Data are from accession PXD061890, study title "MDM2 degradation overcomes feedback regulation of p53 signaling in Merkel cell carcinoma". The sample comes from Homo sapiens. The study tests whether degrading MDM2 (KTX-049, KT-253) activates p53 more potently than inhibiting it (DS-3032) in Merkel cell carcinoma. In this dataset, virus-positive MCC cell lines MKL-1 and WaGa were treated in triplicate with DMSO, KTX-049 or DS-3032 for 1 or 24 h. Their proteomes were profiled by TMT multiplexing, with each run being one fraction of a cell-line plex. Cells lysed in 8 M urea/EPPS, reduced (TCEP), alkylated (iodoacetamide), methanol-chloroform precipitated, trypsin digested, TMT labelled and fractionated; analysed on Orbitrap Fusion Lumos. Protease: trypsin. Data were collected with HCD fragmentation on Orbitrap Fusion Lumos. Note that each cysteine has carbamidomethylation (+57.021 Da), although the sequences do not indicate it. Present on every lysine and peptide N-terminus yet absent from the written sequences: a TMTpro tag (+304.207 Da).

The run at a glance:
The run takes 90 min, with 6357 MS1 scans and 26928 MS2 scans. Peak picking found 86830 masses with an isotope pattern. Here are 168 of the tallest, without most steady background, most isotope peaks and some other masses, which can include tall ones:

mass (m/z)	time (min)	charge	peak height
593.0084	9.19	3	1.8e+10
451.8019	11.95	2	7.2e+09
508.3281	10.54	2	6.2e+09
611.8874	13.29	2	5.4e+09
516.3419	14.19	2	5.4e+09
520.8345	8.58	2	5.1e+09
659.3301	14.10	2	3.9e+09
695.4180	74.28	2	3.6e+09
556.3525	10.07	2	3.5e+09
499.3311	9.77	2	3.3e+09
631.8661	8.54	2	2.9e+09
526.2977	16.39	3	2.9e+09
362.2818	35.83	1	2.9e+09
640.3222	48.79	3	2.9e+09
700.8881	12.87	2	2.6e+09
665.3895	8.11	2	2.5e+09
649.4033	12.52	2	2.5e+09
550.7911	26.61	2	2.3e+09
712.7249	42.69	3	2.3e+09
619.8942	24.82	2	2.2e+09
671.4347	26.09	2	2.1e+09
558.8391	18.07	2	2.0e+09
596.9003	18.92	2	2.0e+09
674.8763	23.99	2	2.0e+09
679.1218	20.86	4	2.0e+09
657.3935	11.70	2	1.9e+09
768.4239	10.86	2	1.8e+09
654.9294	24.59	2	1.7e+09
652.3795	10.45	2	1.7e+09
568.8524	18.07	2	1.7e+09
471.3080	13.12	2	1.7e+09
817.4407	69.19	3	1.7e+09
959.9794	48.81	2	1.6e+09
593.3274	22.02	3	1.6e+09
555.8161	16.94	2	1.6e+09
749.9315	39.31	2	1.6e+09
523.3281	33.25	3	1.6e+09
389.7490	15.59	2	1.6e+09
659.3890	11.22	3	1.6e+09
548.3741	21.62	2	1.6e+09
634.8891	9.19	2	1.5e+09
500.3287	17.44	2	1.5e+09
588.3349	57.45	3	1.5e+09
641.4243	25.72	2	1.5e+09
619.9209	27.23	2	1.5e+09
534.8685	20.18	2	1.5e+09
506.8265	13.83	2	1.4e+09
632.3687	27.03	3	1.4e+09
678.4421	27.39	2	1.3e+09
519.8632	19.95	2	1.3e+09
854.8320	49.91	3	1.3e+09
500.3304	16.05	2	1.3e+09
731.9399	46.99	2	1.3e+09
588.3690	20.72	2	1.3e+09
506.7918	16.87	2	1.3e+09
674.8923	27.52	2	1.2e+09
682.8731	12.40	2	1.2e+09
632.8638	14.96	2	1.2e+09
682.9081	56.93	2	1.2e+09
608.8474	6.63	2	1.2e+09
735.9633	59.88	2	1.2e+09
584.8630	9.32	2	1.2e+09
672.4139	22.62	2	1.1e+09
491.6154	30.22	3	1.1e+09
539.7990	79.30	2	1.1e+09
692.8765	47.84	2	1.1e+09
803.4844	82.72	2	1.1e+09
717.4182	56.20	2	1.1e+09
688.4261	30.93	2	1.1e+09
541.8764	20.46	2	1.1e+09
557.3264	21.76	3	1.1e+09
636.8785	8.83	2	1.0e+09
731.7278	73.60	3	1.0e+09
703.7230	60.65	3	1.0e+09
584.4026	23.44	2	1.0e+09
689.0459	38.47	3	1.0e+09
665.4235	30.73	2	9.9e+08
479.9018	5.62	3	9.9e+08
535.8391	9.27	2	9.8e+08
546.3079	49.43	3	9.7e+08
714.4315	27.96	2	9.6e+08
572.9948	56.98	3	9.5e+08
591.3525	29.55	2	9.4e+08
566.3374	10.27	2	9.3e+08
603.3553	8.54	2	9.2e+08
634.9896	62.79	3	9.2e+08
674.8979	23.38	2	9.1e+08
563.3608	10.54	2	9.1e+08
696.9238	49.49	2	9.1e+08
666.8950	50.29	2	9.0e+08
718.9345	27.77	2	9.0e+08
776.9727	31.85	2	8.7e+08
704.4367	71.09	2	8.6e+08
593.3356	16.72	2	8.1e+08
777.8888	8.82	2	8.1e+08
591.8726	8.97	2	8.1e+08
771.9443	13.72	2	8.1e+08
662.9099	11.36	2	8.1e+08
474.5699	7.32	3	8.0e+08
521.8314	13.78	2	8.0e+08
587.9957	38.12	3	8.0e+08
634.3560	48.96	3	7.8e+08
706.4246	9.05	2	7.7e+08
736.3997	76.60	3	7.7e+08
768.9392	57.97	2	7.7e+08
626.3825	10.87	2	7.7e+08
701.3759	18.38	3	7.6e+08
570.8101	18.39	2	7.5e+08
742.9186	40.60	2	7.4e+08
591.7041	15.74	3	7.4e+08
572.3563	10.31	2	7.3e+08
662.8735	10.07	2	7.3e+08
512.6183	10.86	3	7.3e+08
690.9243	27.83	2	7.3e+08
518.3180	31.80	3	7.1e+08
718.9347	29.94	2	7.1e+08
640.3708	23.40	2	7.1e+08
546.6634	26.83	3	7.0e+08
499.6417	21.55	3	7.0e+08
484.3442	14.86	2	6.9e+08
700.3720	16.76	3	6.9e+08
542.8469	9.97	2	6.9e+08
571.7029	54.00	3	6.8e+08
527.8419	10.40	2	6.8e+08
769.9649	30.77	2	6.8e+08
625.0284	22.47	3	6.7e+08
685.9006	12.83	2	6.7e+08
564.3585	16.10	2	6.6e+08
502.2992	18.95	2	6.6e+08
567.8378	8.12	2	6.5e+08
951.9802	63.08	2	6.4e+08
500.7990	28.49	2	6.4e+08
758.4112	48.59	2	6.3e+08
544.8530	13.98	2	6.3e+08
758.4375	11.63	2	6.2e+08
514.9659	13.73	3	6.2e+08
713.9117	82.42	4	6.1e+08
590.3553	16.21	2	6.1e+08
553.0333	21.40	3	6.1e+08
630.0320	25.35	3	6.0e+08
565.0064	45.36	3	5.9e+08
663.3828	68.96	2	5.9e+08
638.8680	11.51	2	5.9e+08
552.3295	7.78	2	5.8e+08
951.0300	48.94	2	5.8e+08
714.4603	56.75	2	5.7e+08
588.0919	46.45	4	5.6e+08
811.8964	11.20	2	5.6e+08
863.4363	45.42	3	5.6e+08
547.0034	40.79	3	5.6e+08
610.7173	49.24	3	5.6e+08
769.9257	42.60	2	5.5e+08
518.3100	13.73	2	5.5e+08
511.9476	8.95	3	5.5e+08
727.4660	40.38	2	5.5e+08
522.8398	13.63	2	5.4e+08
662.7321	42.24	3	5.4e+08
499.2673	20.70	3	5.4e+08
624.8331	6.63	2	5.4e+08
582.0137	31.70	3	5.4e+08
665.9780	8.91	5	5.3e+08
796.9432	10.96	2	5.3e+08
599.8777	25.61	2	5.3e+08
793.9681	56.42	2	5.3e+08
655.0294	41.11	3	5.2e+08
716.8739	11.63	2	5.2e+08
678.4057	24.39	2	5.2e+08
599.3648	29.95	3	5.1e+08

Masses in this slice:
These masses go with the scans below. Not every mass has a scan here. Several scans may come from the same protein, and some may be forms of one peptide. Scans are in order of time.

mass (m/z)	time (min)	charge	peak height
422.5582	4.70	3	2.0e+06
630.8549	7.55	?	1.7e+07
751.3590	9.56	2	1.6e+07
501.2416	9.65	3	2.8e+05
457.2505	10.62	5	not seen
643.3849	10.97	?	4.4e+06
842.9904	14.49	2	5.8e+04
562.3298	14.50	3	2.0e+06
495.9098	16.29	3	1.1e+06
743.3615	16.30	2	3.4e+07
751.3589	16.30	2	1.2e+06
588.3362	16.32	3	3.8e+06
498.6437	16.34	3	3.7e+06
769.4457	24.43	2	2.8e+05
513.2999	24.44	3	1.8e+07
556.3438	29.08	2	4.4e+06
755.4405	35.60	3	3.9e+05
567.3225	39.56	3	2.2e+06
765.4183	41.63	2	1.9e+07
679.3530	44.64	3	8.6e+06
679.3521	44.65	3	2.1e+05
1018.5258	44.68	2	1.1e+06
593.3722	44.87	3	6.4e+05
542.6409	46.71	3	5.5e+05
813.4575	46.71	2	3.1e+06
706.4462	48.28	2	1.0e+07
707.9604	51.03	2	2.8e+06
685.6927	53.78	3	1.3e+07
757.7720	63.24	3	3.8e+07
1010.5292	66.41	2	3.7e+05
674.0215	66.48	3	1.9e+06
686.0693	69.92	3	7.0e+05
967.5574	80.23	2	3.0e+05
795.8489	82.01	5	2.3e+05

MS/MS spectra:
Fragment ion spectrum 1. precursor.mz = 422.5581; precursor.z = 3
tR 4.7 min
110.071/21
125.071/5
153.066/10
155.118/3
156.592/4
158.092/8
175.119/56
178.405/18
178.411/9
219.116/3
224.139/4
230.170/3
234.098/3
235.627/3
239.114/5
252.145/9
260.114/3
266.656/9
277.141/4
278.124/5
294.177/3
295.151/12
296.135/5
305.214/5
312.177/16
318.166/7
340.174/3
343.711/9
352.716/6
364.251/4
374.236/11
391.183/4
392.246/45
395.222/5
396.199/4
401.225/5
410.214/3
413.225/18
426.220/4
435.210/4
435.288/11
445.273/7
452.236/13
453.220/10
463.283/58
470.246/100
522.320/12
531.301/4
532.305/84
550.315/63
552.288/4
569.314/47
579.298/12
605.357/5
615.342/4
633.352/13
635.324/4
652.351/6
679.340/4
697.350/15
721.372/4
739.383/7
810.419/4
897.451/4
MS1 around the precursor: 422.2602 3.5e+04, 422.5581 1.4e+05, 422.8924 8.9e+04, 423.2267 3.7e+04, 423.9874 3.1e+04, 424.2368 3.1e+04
Annotation:
m/z 175.119: y1 +R
m/z 312.177: y2 +H
m/z 156.592: y2^2+
m/z 413.225: y3 +T
m/z 470.246: y4 +G
m/z 235.627: y4^2+
m/z 569.314: y5 +V
m/z 392.246: b1 +S
m/z 463.283: b2 +A
m/z 550.315: b3 +S
m/z 697.350: b4 +M[+15.9949]
m/z 158.092: y1-NH3
m/z 295.151: y2-NH3
m/z 396.199: y3-NH3
m/z 452.236: y4-H2O
m/z 453.220: y4-NH3
m/z 552.288: y5-NH3
m/z 652.351: y6-CH4SO
m/z 739.383: y7-CH4SO
m/z 810.419: y8-CH4SO
m/z 445.273: b2-H2O
m/z 532.305: b3-H2O
m/z 633.352: b4-CH4SO
m/z 679.340: b4-H2O
m/z 364.251: a1
m/z 435.288: a2
m/z 522.320: a3
m/z 401.225: precursor-CH4SO^3+
m/z 239.114: int. TH
m/z 278.124: int. GTH-H2O
m/z 296.135: int. GTH
m/z 110.071: H immonium
m/z 305.214: cleaved tag
Leading candidate: SASM[+15.9949]VGTHR
Confidence in the match: 0.99
Close rivals: none
From: Transcription factor 12 (TCF12, Q99081)

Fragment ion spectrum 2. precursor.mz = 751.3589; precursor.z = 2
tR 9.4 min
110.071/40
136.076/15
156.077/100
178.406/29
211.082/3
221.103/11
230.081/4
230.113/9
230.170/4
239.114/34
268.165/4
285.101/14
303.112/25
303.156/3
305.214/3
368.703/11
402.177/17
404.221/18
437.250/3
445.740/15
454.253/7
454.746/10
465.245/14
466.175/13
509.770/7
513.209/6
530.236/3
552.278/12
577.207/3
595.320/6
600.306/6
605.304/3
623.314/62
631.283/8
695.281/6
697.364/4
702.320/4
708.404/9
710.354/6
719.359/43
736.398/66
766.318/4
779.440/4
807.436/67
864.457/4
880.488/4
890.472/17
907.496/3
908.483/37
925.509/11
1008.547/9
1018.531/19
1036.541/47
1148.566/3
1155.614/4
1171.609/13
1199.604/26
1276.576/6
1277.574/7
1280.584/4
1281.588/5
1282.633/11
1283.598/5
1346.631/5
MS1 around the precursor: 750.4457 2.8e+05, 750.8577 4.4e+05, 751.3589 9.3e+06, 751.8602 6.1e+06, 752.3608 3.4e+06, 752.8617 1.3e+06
Annotation:
m/z 156.077: y1 +H
m/z 303.112: y2 +M[+15.9949]
m/z 466.175: y3 +Y
m/z 695.281: y5 +TQ
m/z 766.318: y6 +A
m/z 465.245: b1 +C
m/z 552.278: b2 +S
m/z 623.314: b3 +A
m/z 736.398: b4 +L
m/z 807.436: b5 +A
m/z 908.483: b6 +T
m/z 1036.541: b7 +Q
m/z 1199.604: b8 +Y
m/z 1346.631: b9 +M[+15.9949]
m/z 239.114: y2-CH4SO
m/z 285.101: y2-H2O
m/z 402.177: y3-CH4SO
m/z 530.236: y4-CH4SO
m/z 577.207: y4-NH3
m/z 631.283: y5-CH4SO
m/z 702.320: y6-CH4SO
m/z 605.304: b3-H2O
m/z 890.472: b6-H2O
m/z 1018.531: b7-H2O
m/z 437.250: a1
m/z 595.320: a3
m/z 708.404: a4
m/z 779.440: a5
m/z 880.488: a6
m/z 1008.547: a7
m/z 1171.609: a8
m/z 719.359: precursor-CH4SO^2+
m/z 230.113: int. TQ
m/z 110.071: H immonium
m/z 136.076: Y immonium
m/z 305.214: cleaved tag
Leading candidate: CSALATQYM[+15.9949]H
Confidence in the match: 0.99
Close rivals: none
From: MICOS complex subunit MIC19 (CHCHD3, Q9NX63)

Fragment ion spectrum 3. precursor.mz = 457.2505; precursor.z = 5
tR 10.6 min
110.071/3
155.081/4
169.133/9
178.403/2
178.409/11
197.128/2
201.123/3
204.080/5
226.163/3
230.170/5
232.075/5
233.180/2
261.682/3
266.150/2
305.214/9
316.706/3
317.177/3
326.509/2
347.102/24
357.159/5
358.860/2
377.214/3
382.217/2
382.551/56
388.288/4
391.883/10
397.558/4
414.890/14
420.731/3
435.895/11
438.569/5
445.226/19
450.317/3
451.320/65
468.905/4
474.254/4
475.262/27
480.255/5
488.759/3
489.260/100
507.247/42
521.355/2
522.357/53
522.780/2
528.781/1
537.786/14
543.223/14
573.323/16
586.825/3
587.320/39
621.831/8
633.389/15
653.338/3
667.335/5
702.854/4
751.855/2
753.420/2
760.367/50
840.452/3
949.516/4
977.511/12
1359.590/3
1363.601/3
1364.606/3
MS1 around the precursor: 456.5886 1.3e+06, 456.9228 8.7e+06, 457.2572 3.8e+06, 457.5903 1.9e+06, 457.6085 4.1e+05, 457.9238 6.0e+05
Annotation:
m/z 451.320: y1 +K
m/z 226.163: y1^2+
m/z 522.357: y2 +A
m/z 261.682: y2^2+
m/z 753.420: b3 +RYE
m/z 377.214: b3^2+
m/z 840.452: b4 +S
m/z 420.731: b4^2+
m/z 977.511: b5 +H
m/z 489.260: b5^2+
m/z 326.509: b5^3+
m/z 537.786: b6^2+ +P
m/z 358.860: b6^3+
m/z 587.320: b7^2+ +V
m/z 391.883: b7^3+
m/z 667.335: b8^2+ +C
m/z 445.226: b8^3+
m/z 702.854: b9^2+ +A
m/z 468.905: b9^3+
m/z 760.367: b10^2+ +D
m/z 507.247: b10^3+
m/z 633.389: y3-NH3
m/z 480.255: b5-H2O^2+
m/z 528.781: b6-H2O^2+
m/z 751.855: b10-NH3^2+
m/z 949.516: a5
m/z 169.133: int. PV-CO
m/z 197.128: int. PV
m/z 204.080: int. CA-CO
m/z 232.075: int. CA
m/z 347.102: int. CAD
m/z 357.159: int. PVC
m/z 543.223: int. PVCAD
m/z 110.071: H immonium
m/z 305.214: cleaved tag
Leading candidate: RYESHPVCADLQAK
Confidence in the match: 0.99
Close rivals: none
From: MICOS complex subunit MIC19 (CHCHD3, Q9NX63)

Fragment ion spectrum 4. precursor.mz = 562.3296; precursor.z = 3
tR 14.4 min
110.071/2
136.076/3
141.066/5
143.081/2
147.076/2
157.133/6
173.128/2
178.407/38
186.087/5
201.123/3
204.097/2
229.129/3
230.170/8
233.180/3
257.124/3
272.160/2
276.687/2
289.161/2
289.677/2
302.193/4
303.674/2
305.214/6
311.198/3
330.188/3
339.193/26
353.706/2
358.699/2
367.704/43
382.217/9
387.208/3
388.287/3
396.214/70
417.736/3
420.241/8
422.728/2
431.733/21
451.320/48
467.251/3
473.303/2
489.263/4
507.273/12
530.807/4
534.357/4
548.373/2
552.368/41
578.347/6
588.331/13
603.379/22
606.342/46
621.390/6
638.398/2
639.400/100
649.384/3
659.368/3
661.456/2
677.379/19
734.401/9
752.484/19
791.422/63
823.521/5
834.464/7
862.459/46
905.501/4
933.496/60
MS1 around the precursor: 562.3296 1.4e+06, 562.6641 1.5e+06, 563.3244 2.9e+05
Annotation:
m/z 451.320: y1 +K
m/z 552.368: y2 +T
m/z 276.687: y2^2+
m/z 639.400: y3 +S
m/z 752.484: y4 +I
m/z 823.521: y5 +A
m/z 420.241: b1 +D
m/z 507.273: b2 +S
m/z 606.342: b3 +V
m/z 677.379: b4 +A
m/z 734.401: b5 +G
m/z 791.422: b6 +G
m/z 862.459: b7 +A
m/z 933.496: b8 +A
m/z 534.357: y2-H2O
m/z 621.390: y3-H2O
m/z 311.198: y3-H2O^2+
m/z 489.263: b2-H2O
m/z 588.331: b3-H2O
m/z 659.368: b4-H2O
m/z 578.347: a3
m/z 649.384: a4
m/z 834.464: a7
m/z 905.501: a8
m/z 143.081: int. AA
m/z 173.128: int. IS-CO
m/z 186.087: int. AGG
m/z 201.123: int. IS
m/z 257.124: int. AGGA
m/z 272.160: int. AIS
m/z 305.214: cleaved tag
Leading candidate: DSVAGGAAISTK
Confidence in the match: 0.99
Close rivals: none
From: XK-related protein 7 (XKR7, Q5GH72)

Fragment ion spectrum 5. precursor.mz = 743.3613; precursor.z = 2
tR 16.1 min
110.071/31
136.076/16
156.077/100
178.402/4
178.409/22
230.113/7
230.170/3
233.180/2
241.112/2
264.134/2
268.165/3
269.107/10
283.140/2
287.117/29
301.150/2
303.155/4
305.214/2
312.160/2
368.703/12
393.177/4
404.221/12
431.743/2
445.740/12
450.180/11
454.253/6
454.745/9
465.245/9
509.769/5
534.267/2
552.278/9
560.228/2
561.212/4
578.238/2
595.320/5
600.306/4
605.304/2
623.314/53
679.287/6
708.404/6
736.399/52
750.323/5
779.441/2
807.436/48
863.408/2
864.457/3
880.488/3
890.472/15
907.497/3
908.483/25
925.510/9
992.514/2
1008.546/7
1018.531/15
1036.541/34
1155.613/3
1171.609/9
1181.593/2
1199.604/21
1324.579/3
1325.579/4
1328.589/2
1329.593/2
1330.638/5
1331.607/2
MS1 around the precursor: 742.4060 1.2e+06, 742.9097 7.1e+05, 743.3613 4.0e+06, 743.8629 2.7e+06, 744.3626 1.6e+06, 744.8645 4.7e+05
Against scan 2, the neutral mass is about 16.00 Da lighter. Shared peaks include scan 2's b2, b3, b4, b5, b6, b7, b8 and y1. Moved by the same mass: scan 2's b9 to 1330.638, y2 to 287.117, y3 to 450.180, y5 to 679.287, y6 to 750.323.
Annotation:
m/z 156.077: y1 +H
m/z 287.117: y2 +M
m/z 450.180: y3 +Y
m/z 578.238: y4 +Q
m/z 679.287: y5 +T
m/z 750.323: y6 +A
m/z 863.408: y7 +L
m/z 465.245: b1 +C
m/z 552.278: b2 +S
m/z 623.314: b3 +A
m/z 736.399: b4 +L
m/z 807.436: b5 +A
m/z 908.483: b6 +T
m/z 1036.541: b7 +Q
m/z 1199.604: b8 +Y
m/z 1330.638: b9 +M
m/z 269.107: y2-H2O
m/z 560.228: y4-H2O
m/z 561.212: y4-NH3
m/z 534.267: b2-H2O
m/z 605.304: b3-H2O
m/z 890.472: b6-H2O
m/z 1018.531: b7-H2O
m/z 1181.593: b8-H2O
m/z 595.320: a3
m/z 708.404: a4
m/z 779.441: a5
m/z 880.488: a6
m/z 1008.546: a7
m/z 1171.609: a8
m/z 230.113: int. TQ
m/z 283.140: int. ATQ-H2O
m/z 301.150: int. ATQ
m/z 393.177: int. TQY
m/z 110.071: H immonium
m/z 136.076: Y immonium
m/z 305.214: cleaved tag
Leading candidate: CSALATQYMH
Confidence in the match: 0.99
Close rivals: none
From: MICOS complex subunit MIC19 (CHCHD3, Q9NX63)

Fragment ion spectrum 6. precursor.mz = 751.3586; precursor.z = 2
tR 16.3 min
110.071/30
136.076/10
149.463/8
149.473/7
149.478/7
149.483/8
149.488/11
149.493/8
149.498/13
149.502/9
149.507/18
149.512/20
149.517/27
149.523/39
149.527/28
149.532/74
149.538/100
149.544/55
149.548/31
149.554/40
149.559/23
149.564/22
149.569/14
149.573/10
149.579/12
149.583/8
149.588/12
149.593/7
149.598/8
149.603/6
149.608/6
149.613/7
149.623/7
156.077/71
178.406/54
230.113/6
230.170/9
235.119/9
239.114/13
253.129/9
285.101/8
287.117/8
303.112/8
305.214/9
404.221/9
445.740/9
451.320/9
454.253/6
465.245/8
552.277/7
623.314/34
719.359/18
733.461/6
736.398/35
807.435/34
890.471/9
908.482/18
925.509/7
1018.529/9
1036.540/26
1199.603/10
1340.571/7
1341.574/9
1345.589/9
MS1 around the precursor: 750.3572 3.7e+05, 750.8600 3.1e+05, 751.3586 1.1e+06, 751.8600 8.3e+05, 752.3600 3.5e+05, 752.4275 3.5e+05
The same precursor as scan 2, but 7 min later. Recurring here: scan 2's b3, b4, b5, b6, b7, b8, y1 and y2.
Annotation:
m/z 156.077: y1 +H
m/z 303.112: y2 +M[+15.9949]
m/z 465.245: b1 +C
m/z 552.277: b2 +S
m/z 623.314: b3 +A
m/z 736.398: b4 +L
m/z 807.435: b5 +A
m/z 908.482: b6 +T
m/z 1036.540: b7 +Q
m/z 1199.603: b8 +Y
m/z 239.114: y2-CH4SO
m/z 285.101: y2-H2O
m/z 890.471: b6-H2O
m/z 1018.529: b7-H2O
m/z 719.359: precursor-CH4SO^2+
m/z 110.071: H immonium
m/z 136.076: Y immonium
m/z 305.214: cleaved tag
Leading candidate: CSALATQYM[+15.9949]H
Confidence in the match: 0.99
Close rivals: none
From: MICOS complex subunit MIC19 (CHCHD3, Q9NX63)

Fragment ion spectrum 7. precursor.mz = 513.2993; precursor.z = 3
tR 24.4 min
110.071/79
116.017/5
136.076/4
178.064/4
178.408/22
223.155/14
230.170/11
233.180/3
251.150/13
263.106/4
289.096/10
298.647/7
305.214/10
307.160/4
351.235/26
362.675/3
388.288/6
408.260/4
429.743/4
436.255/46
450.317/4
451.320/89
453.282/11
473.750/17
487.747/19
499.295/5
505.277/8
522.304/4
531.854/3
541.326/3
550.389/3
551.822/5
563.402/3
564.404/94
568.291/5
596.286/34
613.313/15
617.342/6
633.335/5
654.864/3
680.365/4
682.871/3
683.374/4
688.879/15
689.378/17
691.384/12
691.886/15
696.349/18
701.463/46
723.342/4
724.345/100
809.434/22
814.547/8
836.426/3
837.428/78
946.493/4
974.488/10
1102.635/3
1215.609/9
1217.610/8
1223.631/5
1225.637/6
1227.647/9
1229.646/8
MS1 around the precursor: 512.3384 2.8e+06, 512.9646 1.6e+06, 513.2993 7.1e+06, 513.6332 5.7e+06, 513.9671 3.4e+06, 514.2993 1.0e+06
Annotation:
m/z 451.320: y1 +K
m/z 564.404: y2 +L
m/z 701.463: y3 +H
m/z 351.235: y3^2+
m/z 814.547: y4 +L
m/z 1102.635: y6 +CQ
m/z 551.822: y6^2+
m/z 436.255: b1 +M
m/z 596.286: b2 +C
m/z 724.345: b3 +Q
m/z 837.428: b4 +L
m/z 974.488: b5 +H
m/z 487.747: b5^2+
m/z 408.260: a1
m/z 568.291: a2
m/z 696.349: a3
m/z 809.434: a4
m/z 946.493: a5
m/z 223.155: int. LH-CO
m/z 251.150: int. LH
m/z 289.096: int. CQ
m/z 110.071: H immonium
m/z 305.214: cleaved tag
Leading candidate: MCQLHLK
Confidence in the match: 0.99
Close rivals: none
From: Transcription factor 12 (TCF12, Q99081)

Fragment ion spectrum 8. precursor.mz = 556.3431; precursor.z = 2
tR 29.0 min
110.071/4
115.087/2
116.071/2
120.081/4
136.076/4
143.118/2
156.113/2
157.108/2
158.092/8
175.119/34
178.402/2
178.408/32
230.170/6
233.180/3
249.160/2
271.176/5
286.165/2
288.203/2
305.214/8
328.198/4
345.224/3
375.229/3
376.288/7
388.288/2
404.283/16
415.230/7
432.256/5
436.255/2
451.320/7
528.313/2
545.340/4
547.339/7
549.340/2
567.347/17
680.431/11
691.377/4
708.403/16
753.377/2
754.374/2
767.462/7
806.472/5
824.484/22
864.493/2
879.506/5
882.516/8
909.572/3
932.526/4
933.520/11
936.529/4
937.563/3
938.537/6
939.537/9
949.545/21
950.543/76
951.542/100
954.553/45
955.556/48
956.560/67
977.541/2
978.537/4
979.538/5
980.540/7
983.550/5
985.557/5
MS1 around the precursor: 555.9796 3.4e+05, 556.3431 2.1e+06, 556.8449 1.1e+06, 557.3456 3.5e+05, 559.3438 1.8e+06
Annotation:
m/z 175.119: y1 +R
m/z 288.203: y2 +L
m/z 345.224: y3 +G
m/z 432.256: y4 +S
m/z 545.340: y5 +L
m/z 708.403: y6 +Y
m/z 404.283: b1 +V
m/z 567.347: b2 +Y
m/z 680.431: b3 +L
m/z 767.462: b4 +S
m/z 824.484: b5 +G
m/z 937.563: b6 +L
m/z 157.108: y1-H2O
m/z 158.092: y1-NH3
m/z 271.176: y2-NH3
m/z 328.198: y3-NH3
m/z 415.230: y4-NH3
m/z 528.313: y5-NH3
m/z 691.377: y6-NH3
m/z 549.340: b2-H2O
m/z 806.472: b5-H2O
m/z 376.288: a1
m/z 909.572: a6
m/z 547.339: precursor-H2O^2+
m/z 136.076: Y immonium
m/z 305.214: cleaved tag
Leading candidate: VYLSGLR
Confidence in the match: 0.99
Close rivals: none
From: STE20-related kinase adapter protein alpha (STRADA, Q7RTN6)

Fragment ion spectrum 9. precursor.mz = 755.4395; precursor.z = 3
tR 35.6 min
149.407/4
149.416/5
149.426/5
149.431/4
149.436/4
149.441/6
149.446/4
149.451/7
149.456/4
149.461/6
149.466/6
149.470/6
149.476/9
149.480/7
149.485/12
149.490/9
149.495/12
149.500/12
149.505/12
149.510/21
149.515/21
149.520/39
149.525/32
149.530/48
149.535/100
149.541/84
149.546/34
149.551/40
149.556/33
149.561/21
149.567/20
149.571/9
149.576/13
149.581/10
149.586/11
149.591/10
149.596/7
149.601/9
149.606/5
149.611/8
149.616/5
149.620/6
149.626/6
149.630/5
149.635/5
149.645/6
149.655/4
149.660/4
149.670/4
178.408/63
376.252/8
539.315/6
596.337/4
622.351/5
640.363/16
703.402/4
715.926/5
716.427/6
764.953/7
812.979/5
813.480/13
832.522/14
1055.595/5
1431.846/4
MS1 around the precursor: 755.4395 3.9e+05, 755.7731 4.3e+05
Annotation:
m/z 832.522: y5
m/z 715.926: y11^2+
m/z 812.979: y13^2+ +PP
m/z 376.252: b1 +A
m/z 539.315: b2 +Y
m/z 640.363: b3 +T
m/z 622.351: b3-H2O
m/z 716.427: y11^2+ M+1
Leading candidate: AYTPPPPLGPHPNLGK
Confidence in the match: 0.90
Close rivals: none
From: Probable helicase with zinc finger domain (HELZ, P42694)

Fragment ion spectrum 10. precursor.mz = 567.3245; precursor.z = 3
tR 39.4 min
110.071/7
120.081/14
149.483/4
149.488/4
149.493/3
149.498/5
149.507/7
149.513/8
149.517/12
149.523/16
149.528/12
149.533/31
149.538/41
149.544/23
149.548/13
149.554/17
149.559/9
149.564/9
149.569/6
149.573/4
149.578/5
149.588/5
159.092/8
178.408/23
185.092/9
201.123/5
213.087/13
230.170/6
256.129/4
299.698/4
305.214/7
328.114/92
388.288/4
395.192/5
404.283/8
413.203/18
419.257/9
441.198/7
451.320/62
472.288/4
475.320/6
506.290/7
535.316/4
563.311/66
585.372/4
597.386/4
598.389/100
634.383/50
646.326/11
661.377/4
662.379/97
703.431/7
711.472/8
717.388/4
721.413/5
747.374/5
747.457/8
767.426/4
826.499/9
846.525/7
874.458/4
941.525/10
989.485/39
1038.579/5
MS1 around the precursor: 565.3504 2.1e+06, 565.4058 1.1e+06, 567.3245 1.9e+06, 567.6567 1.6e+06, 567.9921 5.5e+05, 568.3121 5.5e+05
Annotation:
m/z 451.320: y1 +K
m/z 598.389: y2 +F
m/z 299.698: y2^2+
m/z 711.472: y3 +I
m/z 826.499: y4 +D
m/z 941.525: y5 +D
m/z 1038.579: y6 +P
m/z 419.257: b1 +N
m/z 506.290: b2 +S
m/z 563.311: b3 +G
m/z 662.379: b4 +V
m/z 874.458: b6 +PD
m/z 989.485: b7 +D
m/z 535.316: a3
m/z 634.383: a4
m/z 185.092: int. PD-CO
m/z 213.087: int. PD
m/z 328.114: int. PDD
m/z 441.198: int. PDDI
m/z 120.081: F immonium
m/z 305.214: cleaved tag
Leading candidate: NSGVPDDIFK
Confidence in the match: 0.99
Close rivals: none
From: Protein flightless-1 homolog (FLII, Q13045)

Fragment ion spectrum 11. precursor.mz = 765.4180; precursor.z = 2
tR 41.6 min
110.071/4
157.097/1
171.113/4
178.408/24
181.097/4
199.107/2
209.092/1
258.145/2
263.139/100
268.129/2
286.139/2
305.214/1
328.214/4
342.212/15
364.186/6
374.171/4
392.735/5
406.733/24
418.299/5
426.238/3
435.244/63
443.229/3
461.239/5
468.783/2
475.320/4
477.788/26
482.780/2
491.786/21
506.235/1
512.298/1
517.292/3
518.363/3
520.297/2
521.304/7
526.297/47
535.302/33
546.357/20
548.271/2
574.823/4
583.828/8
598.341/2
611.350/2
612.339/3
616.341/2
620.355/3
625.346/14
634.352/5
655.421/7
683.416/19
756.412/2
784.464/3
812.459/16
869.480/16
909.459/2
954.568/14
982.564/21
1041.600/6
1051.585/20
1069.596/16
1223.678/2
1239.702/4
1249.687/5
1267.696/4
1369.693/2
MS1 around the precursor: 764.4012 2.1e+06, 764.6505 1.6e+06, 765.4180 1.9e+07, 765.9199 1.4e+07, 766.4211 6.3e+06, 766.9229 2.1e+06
Annotation:
m/z 263.139: y2 +PF
m/z 364.186: y3 +T
m/z 461.239: y4 +P
m/z 548.271: y5 +S
m/z 418.299: b1 +L
m/z 475.320: b2 +G
m/z 546.357: b3 +A
m/z 683.416: b4 +H
m/z 812.459: b5 +E
m/z 869.480: b6 +G
m/z 435.244: b6^2+
m/z 982.564: b7 +L
m/z 491.786: b7^2+
m/z 1069.596: b8 +S
m/z 535.302: b8^2+
m/z 583.828: b9^2+ +P
m/z 1267.696: b10 +T
m/z 634.352: b10^2+
m/z 443.229: y4-H2O
m/z 426.238: b6-H2O^2+
m/z 482.780: b7-H2O^2+
m/z 1051.585: b8-H2O
m/z 526.297: b8-H2O^2+
m/z 574.823: b9-H2O^2+
m/z 1249.687: b10-H2O
m/z 625.346: b10-H2O^2+
m/z 518.363: a3
m/z 655.421: a4
m/z 784.464: a5
m/z 954.568: a7
m/z 1041.600: a8
m/z 1239.702: a10
m/z 756.412: precursor-H2O^2+
m/z 171.113: int. GL
m/z 181.097: int. PT-H2O
m/z 199.107: int. PT
m/z 258.145: int. GLS
m/z 268.129: int. SPT-H2O
m/z 286.139: int. SPT
m/z 110.071: H immonium
m/z 305.214: cleaved tag
Leading candidate: LGAHEGLSPTPF
Confidence in the match: 0.99
Close rivals: none
From: Transcription factor 12 (TCF12, Q99081)

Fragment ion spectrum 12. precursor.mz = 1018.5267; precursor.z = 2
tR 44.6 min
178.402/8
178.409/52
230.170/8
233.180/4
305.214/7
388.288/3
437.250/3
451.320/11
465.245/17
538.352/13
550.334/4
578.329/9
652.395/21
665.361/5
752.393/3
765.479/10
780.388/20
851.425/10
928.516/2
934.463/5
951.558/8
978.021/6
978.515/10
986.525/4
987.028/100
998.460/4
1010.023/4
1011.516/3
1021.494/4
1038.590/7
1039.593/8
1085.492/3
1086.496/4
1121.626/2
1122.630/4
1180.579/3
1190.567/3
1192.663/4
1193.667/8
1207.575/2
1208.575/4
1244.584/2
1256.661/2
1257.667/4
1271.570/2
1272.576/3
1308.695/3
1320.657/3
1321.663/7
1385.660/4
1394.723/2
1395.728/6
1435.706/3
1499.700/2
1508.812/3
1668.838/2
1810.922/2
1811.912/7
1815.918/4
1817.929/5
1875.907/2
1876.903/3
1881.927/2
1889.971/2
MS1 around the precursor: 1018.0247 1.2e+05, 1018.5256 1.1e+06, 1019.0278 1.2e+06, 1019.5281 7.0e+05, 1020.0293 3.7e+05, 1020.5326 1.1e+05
Annotation:
m/z 451.320: y1 +K
m/z 538.352: y2 +S
m/z 652.395: y3 +N
m/z 765.479: y4 +L
m/z 951.558: y5 +W
m/z 1038.590: y6 +S
m/z 1256.661: y8 +AM[+15.9949]
m/z 465.245: b1 +C
m/z 578.329: b2 +I
m/z 665.361: b3 +S
m/z 780.388: b4 +D
m/z 851.425: b5 +A
m/z 998.460: b6 +M[+15.9949]
m/z 1085.492: b7 +S
m/z 1271.570: b8 +W
m/z 1121.626: y7-CH4SO
m/z 1192.663: y8-CH4SO
m/z 1394.723: y10-CH4SO
m/z 934.463: b6-CH4SO
m/z 1021.494: b7-CH4SO
m/z 1207.575: b8-CH4SO
m/z 1320.657: b9-CH4SO
m/z 437.250: a1
m/z 550.334: a2
m/z 752.393: a4
m/z 986.525: precursor-CH4SO^2+
m/z 305.214: cleaved tag
m/z 1039.593: y6 M+1
m/z 1272.576: b8 M+1
Leading candidate: CISDAM[+15.9949]SWLNSK
Confidence in the match: 0.99
Close rivals: none
From: Heat shock 70 kDa protein 4L (HSPA4L, O95757)

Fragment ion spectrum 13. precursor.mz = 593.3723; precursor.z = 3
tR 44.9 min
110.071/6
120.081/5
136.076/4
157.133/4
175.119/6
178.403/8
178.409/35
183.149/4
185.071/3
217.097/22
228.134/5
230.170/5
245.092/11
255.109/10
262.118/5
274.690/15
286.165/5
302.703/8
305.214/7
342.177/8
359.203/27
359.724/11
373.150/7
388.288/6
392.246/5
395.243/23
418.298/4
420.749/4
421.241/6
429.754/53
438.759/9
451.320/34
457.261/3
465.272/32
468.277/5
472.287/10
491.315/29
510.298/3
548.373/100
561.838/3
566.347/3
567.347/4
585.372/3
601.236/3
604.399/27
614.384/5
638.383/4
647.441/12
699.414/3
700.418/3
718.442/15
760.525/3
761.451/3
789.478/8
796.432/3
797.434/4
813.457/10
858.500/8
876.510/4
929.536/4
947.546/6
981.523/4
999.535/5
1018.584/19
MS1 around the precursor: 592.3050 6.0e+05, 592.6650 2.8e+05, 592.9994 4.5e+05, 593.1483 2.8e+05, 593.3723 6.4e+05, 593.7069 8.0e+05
Annotation:
m/z 451.320: y1 +K
m/z 548.373: y2 +P
m/z 274.690: y2^2+
m/z 647.441: y3 +V
m/z 760.525: y4 +I
m/z 392.246: b1 +S
m/z 491.315: b2 +V
m/z 604.399: b3 +I
m/z 718.442: b4 +N
m/z 789.478: b5 +A
m/z 876.510: b6 +S
m/z 947.546: b7 +A
m/z 1018.584: b8 +A
m/z 858.500: b6-H2O
m/z 929.536: b7-H2O
m/z 228.134: int. IN
m/z 305.214: cleaved tag
Leading candidate: SVINASAAIVPK
Confidence in the match: 0.99
Close rivals: none
From: Isoform CYP4F3B of Cytochrome P450 4F3 (CYP4F3, Q08477-2)

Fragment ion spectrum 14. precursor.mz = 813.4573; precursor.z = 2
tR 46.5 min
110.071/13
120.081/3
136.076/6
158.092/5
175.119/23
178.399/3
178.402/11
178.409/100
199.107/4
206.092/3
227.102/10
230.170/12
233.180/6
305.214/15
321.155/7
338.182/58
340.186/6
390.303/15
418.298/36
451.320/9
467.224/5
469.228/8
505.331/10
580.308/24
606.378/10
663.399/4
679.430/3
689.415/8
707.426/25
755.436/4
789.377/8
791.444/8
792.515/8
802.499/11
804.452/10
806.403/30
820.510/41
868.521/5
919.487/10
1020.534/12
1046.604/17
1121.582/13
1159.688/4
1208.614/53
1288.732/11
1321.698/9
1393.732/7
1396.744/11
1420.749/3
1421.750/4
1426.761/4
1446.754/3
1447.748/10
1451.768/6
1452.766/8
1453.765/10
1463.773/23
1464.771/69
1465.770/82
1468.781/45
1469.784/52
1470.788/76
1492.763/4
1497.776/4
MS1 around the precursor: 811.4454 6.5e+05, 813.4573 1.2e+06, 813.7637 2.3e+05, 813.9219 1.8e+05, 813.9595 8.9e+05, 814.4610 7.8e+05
Annotation:
m/z 175.119: y1 +R
m/z 338.182: y2 +Y
m/z 467.224: y3 +E
m/z 580.308: y4 +I
m/z 806.403: y6 +PE
m/z 919.487: y7 +L
m/z 1020.534: y8 +T
m/z 1121.582: y9 +T
m/z 1208.614: y10 +S
m/z 418.298: b1 +L
m/z 505.331: b2 +S
m/z 606.378: b3 +T
m/z 707.426: b4 +T
m/z 820.510: b5 +L
m/z 1046.604: b7 +PE
m/z 1159.688: b8 +I
m/z 1288.732: b9 +E
m/z 158.092: y1-NH3
m/z 321.155: y2-NH3
m/z 789.377: y6-NH3
m/z 689.415: b4-H2O
m/z 802.499: b5-H2O
m/z 390.303: a1
m/z 679.430: a4
m/z 792.515: a5
m/z 804.452: precursor-H2O^2+
m/z 199.107: int. PE-CO
m/z 227.102: int. PE
m/z 340.186: int. LPE
m/z 469.228: int. PEIE
m/z 136.076: Y immonium
m/z 305.214: cleaved tag
Leading candidate: LSTTLPEIEYR
Confidence in the match: 0.99
Close rivals: none
From: Macoilin (MACO1, Q8N5G2)

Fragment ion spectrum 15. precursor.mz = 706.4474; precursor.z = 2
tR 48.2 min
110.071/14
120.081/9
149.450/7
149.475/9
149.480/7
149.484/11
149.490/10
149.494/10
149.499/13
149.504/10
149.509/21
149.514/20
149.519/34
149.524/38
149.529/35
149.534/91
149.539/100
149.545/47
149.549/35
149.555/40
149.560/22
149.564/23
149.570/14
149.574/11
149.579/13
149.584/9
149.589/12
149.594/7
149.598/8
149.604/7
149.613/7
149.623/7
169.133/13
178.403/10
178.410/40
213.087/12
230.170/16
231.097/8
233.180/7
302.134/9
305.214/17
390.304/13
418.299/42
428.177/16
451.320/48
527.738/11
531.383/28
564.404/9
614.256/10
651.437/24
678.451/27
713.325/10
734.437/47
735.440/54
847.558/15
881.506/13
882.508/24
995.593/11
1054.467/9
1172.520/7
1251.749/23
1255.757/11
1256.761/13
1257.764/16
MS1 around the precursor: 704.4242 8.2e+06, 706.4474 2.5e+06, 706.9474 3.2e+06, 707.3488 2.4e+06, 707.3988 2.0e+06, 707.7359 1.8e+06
Annotation:
m/z 451.320: y1 +K
m/z 734.437: y4 +PGE
m/z 881.506: y5 +F
m/z 418.299: b1 +L
m/z 531.383: b2 +I
m/z 678.451: b3 +F
m/z 390.304: a1
m/z 120.081: F immonium
m/z 305.214: cleaved tag
Leading candidate: LIFPGEK
Confidence in the match: 0.90
Close rivals: none
From: Cytoplasmic tRNA 2-thiolation protein 2 (CTU2, Q2VPK5)

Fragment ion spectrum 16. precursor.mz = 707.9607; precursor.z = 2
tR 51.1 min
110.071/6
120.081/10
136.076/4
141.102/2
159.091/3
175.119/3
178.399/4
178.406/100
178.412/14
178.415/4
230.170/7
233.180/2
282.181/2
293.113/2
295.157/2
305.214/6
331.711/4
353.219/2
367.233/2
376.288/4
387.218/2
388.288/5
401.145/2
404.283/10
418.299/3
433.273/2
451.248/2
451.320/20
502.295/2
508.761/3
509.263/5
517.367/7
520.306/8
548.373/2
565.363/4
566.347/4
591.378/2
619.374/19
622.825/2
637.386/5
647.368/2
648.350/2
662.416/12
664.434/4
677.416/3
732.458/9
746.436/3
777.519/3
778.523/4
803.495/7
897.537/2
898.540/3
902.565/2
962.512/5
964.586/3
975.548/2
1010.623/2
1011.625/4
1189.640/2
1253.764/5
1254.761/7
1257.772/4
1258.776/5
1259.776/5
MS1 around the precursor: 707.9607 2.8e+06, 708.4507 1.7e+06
Annotation:
m/z 451.320: y1 +K
m/z 566.347: y2 +D
m/z 637.386: y3 +A
m/z 897.537: y5 +FI
m/z 1010.623: y6 +I
m/z 404.283: b1 +V
m/z 517.367: b2 +I
m/z 664.434: b3 +F
m/z 777.519: b4 +I
m/z 619.374: y3-H2O
m/z 732.458: y4-H2O
m/z 376.288: a1
m/z 120.081: F immonium
m/z 305.214: cleaved tag
m/z 778.523: b4 M+1
m/z 898.540: y5 M+1
m/z 1011.625: y6 M+1
Leading candidate: VIFIADK as its M+1 isotope
Confidence in the match: 0.90
Close rivals: none
From: DENN domain-containing protein 2A (DENND2A, Q9ULE3)

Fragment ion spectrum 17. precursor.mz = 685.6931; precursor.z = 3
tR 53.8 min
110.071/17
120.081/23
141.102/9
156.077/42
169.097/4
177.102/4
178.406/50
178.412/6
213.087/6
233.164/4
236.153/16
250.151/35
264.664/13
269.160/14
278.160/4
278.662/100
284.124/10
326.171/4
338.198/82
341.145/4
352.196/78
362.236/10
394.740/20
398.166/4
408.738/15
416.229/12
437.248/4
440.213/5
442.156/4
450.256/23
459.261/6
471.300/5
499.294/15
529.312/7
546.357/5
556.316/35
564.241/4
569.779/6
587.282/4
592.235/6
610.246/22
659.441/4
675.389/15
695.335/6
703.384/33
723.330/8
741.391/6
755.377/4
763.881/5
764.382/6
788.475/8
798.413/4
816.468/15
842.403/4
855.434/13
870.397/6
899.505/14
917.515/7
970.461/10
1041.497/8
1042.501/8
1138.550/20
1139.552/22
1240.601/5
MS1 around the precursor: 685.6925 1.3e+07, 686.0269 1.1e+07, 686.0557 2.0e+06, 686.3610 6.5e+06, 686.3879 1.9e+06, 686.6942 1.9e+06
Annotation:
m/z 156.077: y1 +H
m/z 269.160: y2 +L
m/z 416.229: y3 +F
m/z 529.312: y4 +I
m/z 741.391: y6 +PD
m/z 798.413: y7 +G
m/z 855.434: y8 +G
m/z 970.461: y9 +D
m/z 1041.497: y10 +A
m/z 1138.550: y11 +P
m/z 569.779: y11^2+
m/z 362.236: b1 +G
m/z 499.294: b2 +H
m/z 250.151: b2^2+
m/z 556.316: b3 +G
m/z 278.662: b3^2+
m/z 703.384: b4 +F
m/z 352.196: b4^2+
m/z 816.468: b5 +I
m/z 408.738: b5^2+
m/z 917.515: b6 +T
m/z 459.261: b6^2+
m/z 763.881: b13^2+
m/z 899.505: b6-H2O
m/z 450.256: b6-H2O^2+
m/z 471.300: a2
m/z 675.389: a4
m/z 788.475: a5
m/z 141.102: int. PA-CO
m/z 169.097: int. PA
m/z 213.087: int. PD
m/z 284.124: int. PAD
m/z 326.171: int. PDI
m/z 341.145: int. PADG
m/z 398.166: int. PADGG
m/z 110.071: H immonium
m/z 120.081: F immonium
m/z 764.382: b13^2+ M+1
m/z 1042.501: y10 M+1
m/z 1139.552: y11 M+1
Leading candidate: GHGFITPADGGPDIFLH
Confidence in the match: 0.99
Close rivals: none
From: Calcium-regulated heat-stable protein 1 (CARHSP1, Q9Y2V2)

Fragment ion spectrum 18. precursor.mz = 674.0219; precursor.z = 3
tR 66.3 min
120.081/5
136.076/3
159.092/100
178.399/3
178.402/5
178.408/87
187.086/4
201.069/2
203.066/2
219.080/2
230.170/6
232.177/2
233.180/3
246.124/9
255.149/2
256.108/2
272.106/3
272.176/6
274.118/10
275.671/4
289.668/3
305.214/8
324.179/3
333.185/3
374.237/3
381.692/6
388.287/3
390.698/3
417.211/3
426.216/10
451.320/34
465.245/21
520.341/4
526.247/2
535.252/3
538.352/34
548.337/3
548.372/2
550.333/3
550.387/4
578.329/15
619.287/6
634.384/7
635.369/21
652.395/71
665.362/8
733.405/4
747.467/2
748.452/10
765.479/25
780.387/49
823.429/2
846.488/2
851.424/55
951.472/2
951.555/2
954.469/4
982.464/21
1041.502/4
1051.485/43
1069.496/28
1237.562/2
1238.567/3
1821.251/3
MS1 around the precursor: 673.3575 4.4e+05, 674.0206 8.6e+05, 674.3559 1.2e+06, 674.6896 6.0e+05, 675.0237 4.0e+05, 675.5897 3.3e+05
Compared with scan 12, this peptide measures about 15.99 Da lighter. Recurring here: scan 12's b3, b4, b5, y1, y2, y3, y4 and y5. Shifted by that mass: that scan's b6 to 982.464, b7 to 1069.496.
Annotation:
m/z 451.320: y1 +K
m/z 538.352: y2 +S
m/z 652.395: y3 +N
m/z 765.479: y4 +L
m/z 951.555: y5 +W
m/z 465.245: b1 +C
m/z 578.329: b2 +I
m/z 665.362: b3 +S
m/z 780.387: b4 +D
m/z 851.424: b5 +A
m/z 982.464: b6 +M
m/z 1069.496: b7 +S
m/z 520.341: y2-H2O
m/z 634.384: y3-H2O
m/z 635.369: y3-NH3
m/z 747.467: y4-H2O
m/z 748.452: y4-NH3
m/z 374.237: y4-H2O^2+
m/z 1051.485: b7-H2O
m/z 1237.562: b8-H2O
m/z 550.333: a2
m/z 823.429: a5
m/z 954.469: a6
m/z 1041.502: a7
m/z 201.069: int. MS-H2O
m/z 203.066: int. SD
m/z 219.080: int. MS
m/z 246.124: int. SW-CO
m/z 256.108: int. SW-H2O
m/z 274.118: int. SW
m/z 159.092: W immonium
m/z 305.214: cleaved tag
m/z 1238.567: b8-H2O M+1
Leading candidate: CISDAMSWLNSK
Confidence in the match: 0.99
Close rivals: none
From: Heat shock 70 kDa protein 4L (HSPA4L, O95757)

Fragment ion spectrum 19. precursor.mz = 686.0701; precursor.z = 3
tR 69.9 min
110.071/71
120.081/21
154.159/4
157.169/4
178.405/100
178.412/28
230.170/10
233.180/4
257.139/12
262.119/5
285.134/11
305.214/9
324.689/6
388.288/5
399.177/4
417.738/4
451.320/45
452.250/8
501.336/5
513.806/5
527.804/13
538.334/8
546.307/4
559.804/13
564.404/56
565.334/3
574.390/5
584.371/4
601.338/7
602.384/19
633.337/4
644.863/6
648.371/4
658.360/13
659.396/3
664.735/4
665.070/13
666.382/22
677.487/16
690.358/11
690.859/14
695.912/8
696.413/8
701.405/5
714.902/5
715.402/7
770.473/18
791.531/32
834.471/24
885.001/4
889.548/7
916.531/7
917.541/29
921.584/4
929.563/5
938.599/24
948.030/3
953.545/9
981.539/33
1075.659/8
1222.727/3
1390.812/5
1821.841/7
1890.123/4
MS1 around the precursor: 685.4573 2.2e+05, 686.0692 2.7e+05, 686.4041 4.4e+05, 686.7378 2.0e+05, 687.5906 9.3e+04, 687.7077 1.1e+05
Annotation:
m/z 451.320: y1 +K
m/z 564.404: y2 +L
m/z 677.487: y3 +I
m/z 791.531: y4 +N
m/z 938.599: y5 +F
m/z 1075.659: y6 +H
m/z 538.334: y6^2+
m/z 1222.727: y7 +F
m/z 1390.812: y9 +PA
m/z 695.912: y9^2+
m/z 452.250: b1 +M[+15.9949]
m/z 565.334: b2 +L
m/z 666.382: b3 +T
m/z 834.471: b5 +PA
m/z 981.539: b6 +F
m/z 559.804: b7^2+ +H
m/z 633.337: b8^2+ +F
m/z 690.358: b9^2+ +N
m/z 501.336: b2-CH4SO
m/z 602.384: b3-CH4SO
m/z 648.371: b3-H2O
m/z 770.473: b5-CH4SO
m/z 917.541: b6-CH4SO
m/z 953.545: a6
m/z 664.735: precursor-CH4SO^3+
m/z 257.139: int. FH-CO
m/z 262.119: int. FN
m/z 285.134: int. FH
m/z 399.177: int. HFN
m/z 110.071: H immonium
m/z 120.081: F immonium
m/z 305.214: cleaved tag
m/z 690.859: b9^2+ M+1
m/z 696.413: y9^2+ M+1
Leading candidate: M[+15.9949]LTPAFHFNILK
Confidence in the match: 0.99
Close rivals: none
From: Isoform CYP4F3B of Cytochrome P450 4F3 (CYP4F3, Q08477-2) (or a close relative)

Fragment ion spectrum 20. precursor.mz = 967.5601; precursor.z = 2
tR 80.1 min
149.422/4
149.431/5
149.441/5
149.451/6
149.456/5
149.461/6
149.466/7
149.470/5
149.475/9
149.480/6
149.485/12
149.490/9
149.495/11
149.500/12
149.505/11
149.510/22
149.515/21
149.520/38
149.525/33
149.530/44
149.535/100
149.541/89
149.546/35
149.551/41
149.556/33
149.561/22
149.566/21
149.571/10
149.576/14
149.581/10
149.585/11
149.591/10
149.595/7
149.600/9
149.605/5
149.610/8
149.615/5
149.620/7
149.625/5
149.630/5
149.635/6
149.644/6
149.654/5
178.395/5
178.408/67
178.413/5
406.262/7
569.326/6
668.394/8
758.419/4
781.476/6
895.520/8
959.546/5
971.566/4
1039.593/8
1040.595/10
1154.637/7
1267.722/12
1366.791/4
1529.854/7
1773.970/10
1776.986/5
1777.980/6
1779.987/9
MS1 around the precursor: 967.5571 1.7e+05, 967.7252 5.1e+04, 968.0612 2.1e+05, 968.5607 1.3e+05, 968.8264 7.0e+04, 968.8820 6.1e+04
Annotation:
m/z 758.419: y6
m/z 1039.593: y9 +PLA
m/z 406.262: b1 +T
m/z 569.326: b2 +Y
m/z 668.394: b3 +V
m/z 781.476: b4 +L
m/z 895.520: b5 +N
m/z 1040.595: y9 M+1
Leading candidate: TYVLNPLAPEFIPR
Confidence in the match: 0.90
Close rivals: none
From: Probable helicase with zinc finger domain (HELZ, P42694)

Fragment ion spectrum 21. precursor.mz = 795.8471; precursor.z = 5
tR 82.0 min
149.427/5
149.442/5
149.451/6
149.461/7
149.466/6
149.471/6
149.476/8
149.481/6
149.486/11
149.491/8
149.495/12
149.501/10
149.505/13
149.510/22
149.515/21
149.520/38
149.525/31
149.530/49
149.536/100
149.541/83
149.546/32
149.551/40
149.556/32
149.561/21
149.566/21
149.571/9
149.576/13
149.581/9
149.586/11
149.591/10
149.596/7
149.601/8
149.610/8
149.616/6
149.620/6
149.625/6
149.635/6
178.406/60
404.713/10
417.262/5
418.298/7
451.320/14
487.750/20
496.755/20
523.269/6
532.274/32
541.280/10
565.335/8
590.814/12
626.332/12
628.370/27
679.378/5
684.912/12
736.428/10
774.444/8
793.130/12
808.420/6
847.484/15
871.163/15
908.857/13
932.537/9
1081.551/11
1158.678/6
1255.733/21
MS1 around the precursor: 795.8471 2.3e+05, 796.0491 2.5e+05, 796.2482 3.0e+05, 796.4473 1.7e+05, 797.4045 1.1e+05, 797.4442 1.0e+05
Annotation:
m/z 417.262: y4^2+
m/z 1158.678: y7 +PLD
m/z 1255.733: y8 +P
m/z 628.370: y8^2+
m/z 684.912: y9^2+ +L
m/z 736.428: y13^3+
m/z 793.130: y15^3+ +GI
m/z 847.484: y16^3+ +Y
m/z 871.163: y17^3+ +A
m/z 908.857: y18^3+ +L
m/z 932.537: y19^3+ +A
m/z 418.298: b1 +L
m/z 565.335: b2 +M[+15.9949]
m/z 679.378: b3 +N
m/z 808.420: b4 +E
m/z 1081.551: b7 +TTA
Leading candidate: LM[+15.9949]NETTAVALAYGIYKQDLPPLDEKPR
Confidence in the match: 0.99
Close rivals: none
From: Heat shock 70 kDa protein 4L (HSPA4L, O95757)

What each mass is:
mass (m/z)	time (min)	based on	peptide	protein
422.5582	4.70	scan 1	SASM[+15.9949]VGTHR	TCF12
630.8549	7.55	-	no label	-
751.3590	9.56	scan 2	CSALATQYM[+15.9949]H	CHCHD3
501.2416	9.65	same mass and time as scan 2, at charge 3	CSALATQYM[+15.9949]H	CHCHD3
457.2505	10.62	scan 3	RYESHPVCADLQAK	CHCHD3
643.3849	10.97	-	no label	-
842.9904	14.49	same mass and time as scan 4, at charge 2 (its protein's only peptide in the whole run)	DSVAGGAAISTK	XKR7 (rests on one peptide)
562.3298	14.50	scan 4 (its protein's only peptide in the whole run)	DSVAGGAAISTK	XKR7 (rests on one peptide)
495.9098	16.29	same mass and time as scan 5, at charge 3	CSALATQYMH	CHCHD3
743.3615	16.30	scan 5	CSALATQYMH	CHCHD3
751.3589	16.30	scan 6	CSALATQYM[+15.9949]H	CHCHD3
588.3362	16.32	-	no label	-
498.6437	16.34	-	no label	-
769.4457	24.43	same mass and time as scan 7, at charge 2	MCQLHLK	TCF12
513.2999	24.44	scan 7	MCQLHLK	TCF12
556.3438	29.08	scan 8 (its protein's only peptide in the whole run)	VYLSGLR	STRADA (rests on one peptide)
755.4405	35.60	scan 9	AYTPPPPLGPHPNLGK	HELZ
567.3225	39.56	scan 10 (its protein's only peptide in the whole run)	NSGVPDDIFK	FLII (rests on one peptide)
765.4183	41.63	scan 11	LGAHEGLSPTPF	TCF12
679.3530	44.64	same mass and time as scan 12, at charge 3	CISDAM[+15.9949]SWLNSK	HSPA4L
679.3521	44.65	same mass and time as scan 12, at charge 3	CISDAM[+15.9949]SWLNSK	HSPA4L
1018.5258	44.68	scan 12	CISDAM[+15.9949]SWLNSK	HSPA4L
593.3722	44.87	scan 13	SVINASAAIVPK	CYP4F3
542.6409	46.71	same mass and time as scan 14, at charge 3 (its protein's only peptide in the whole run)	LSTTLPEIEYR	MACO1 (rests on one peptide)
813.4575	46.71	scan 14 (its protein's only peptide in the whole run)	LSTTLPEIEYR	MACO1 (rests on one peptide)
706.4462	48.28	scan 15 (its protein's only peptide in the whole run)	LIFPGEK	CTU2 (rests on one peptide)
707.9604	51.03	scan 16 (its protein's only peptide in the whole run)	VIFIADK as its M+1 isotope	DENND2A (rests on one peptide)
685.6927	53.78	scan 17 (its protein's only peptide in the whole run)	GHGFITPADGGPDIFLH	CARHSP1 (rests on one peptide)
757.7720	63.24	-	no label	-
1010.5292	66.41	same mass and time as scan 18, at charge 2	CISDAMSWLNSK	HSPA4L
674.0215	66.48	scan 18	CISDAMSWLNSK	HSPA4L
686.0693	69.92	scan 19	M[+15.9949]LTPAFHFNILK	CYP4F3 (or a close relative)
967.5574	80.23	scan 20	TYVLNPLAPEFIPR	HELZ
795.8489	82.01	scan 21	LM[+15.9949]NETTAVALAYGIYKQDLPPLDEKPR	HSPA4L

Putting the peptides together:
- Scans 1, 7 and 11: 3 peptides of Transcription factor 12 (TCF12, Q99081). These scans cover residues 91-102, 462-470 and 603-609 of its 682 residues.
- Scans 2, 3, 5 and 6: 2 peptides of MICOS complex subunit MIC19 (CHCHD3, Q9NX63). These scans cover residues 176-189 and 204-213 of its 227 residues.
- Scans 9 and 20: 2 peptides of Probable helicase with zinc finger domain (HELZ, P42694). These scans cover residues 1097-1110 and 1161-1176 of its 1942 residues.
- Scans 12, 18 and 21: 2 peptides of Heat shock 70 kDa protein 4L (HSPA4L, O95757). These scans cover residues 170-196 and 740-751 of its 839 residues.
- Scans 13 and 19: 2 peptides of Isoform CYP4F3B of Cytochrome P450 4F3 (CYP4F3, Q08477-2). These scans cover residues 109-120 and 150-161 of its 520 residues. 1 of the peptides could also come from a close relative.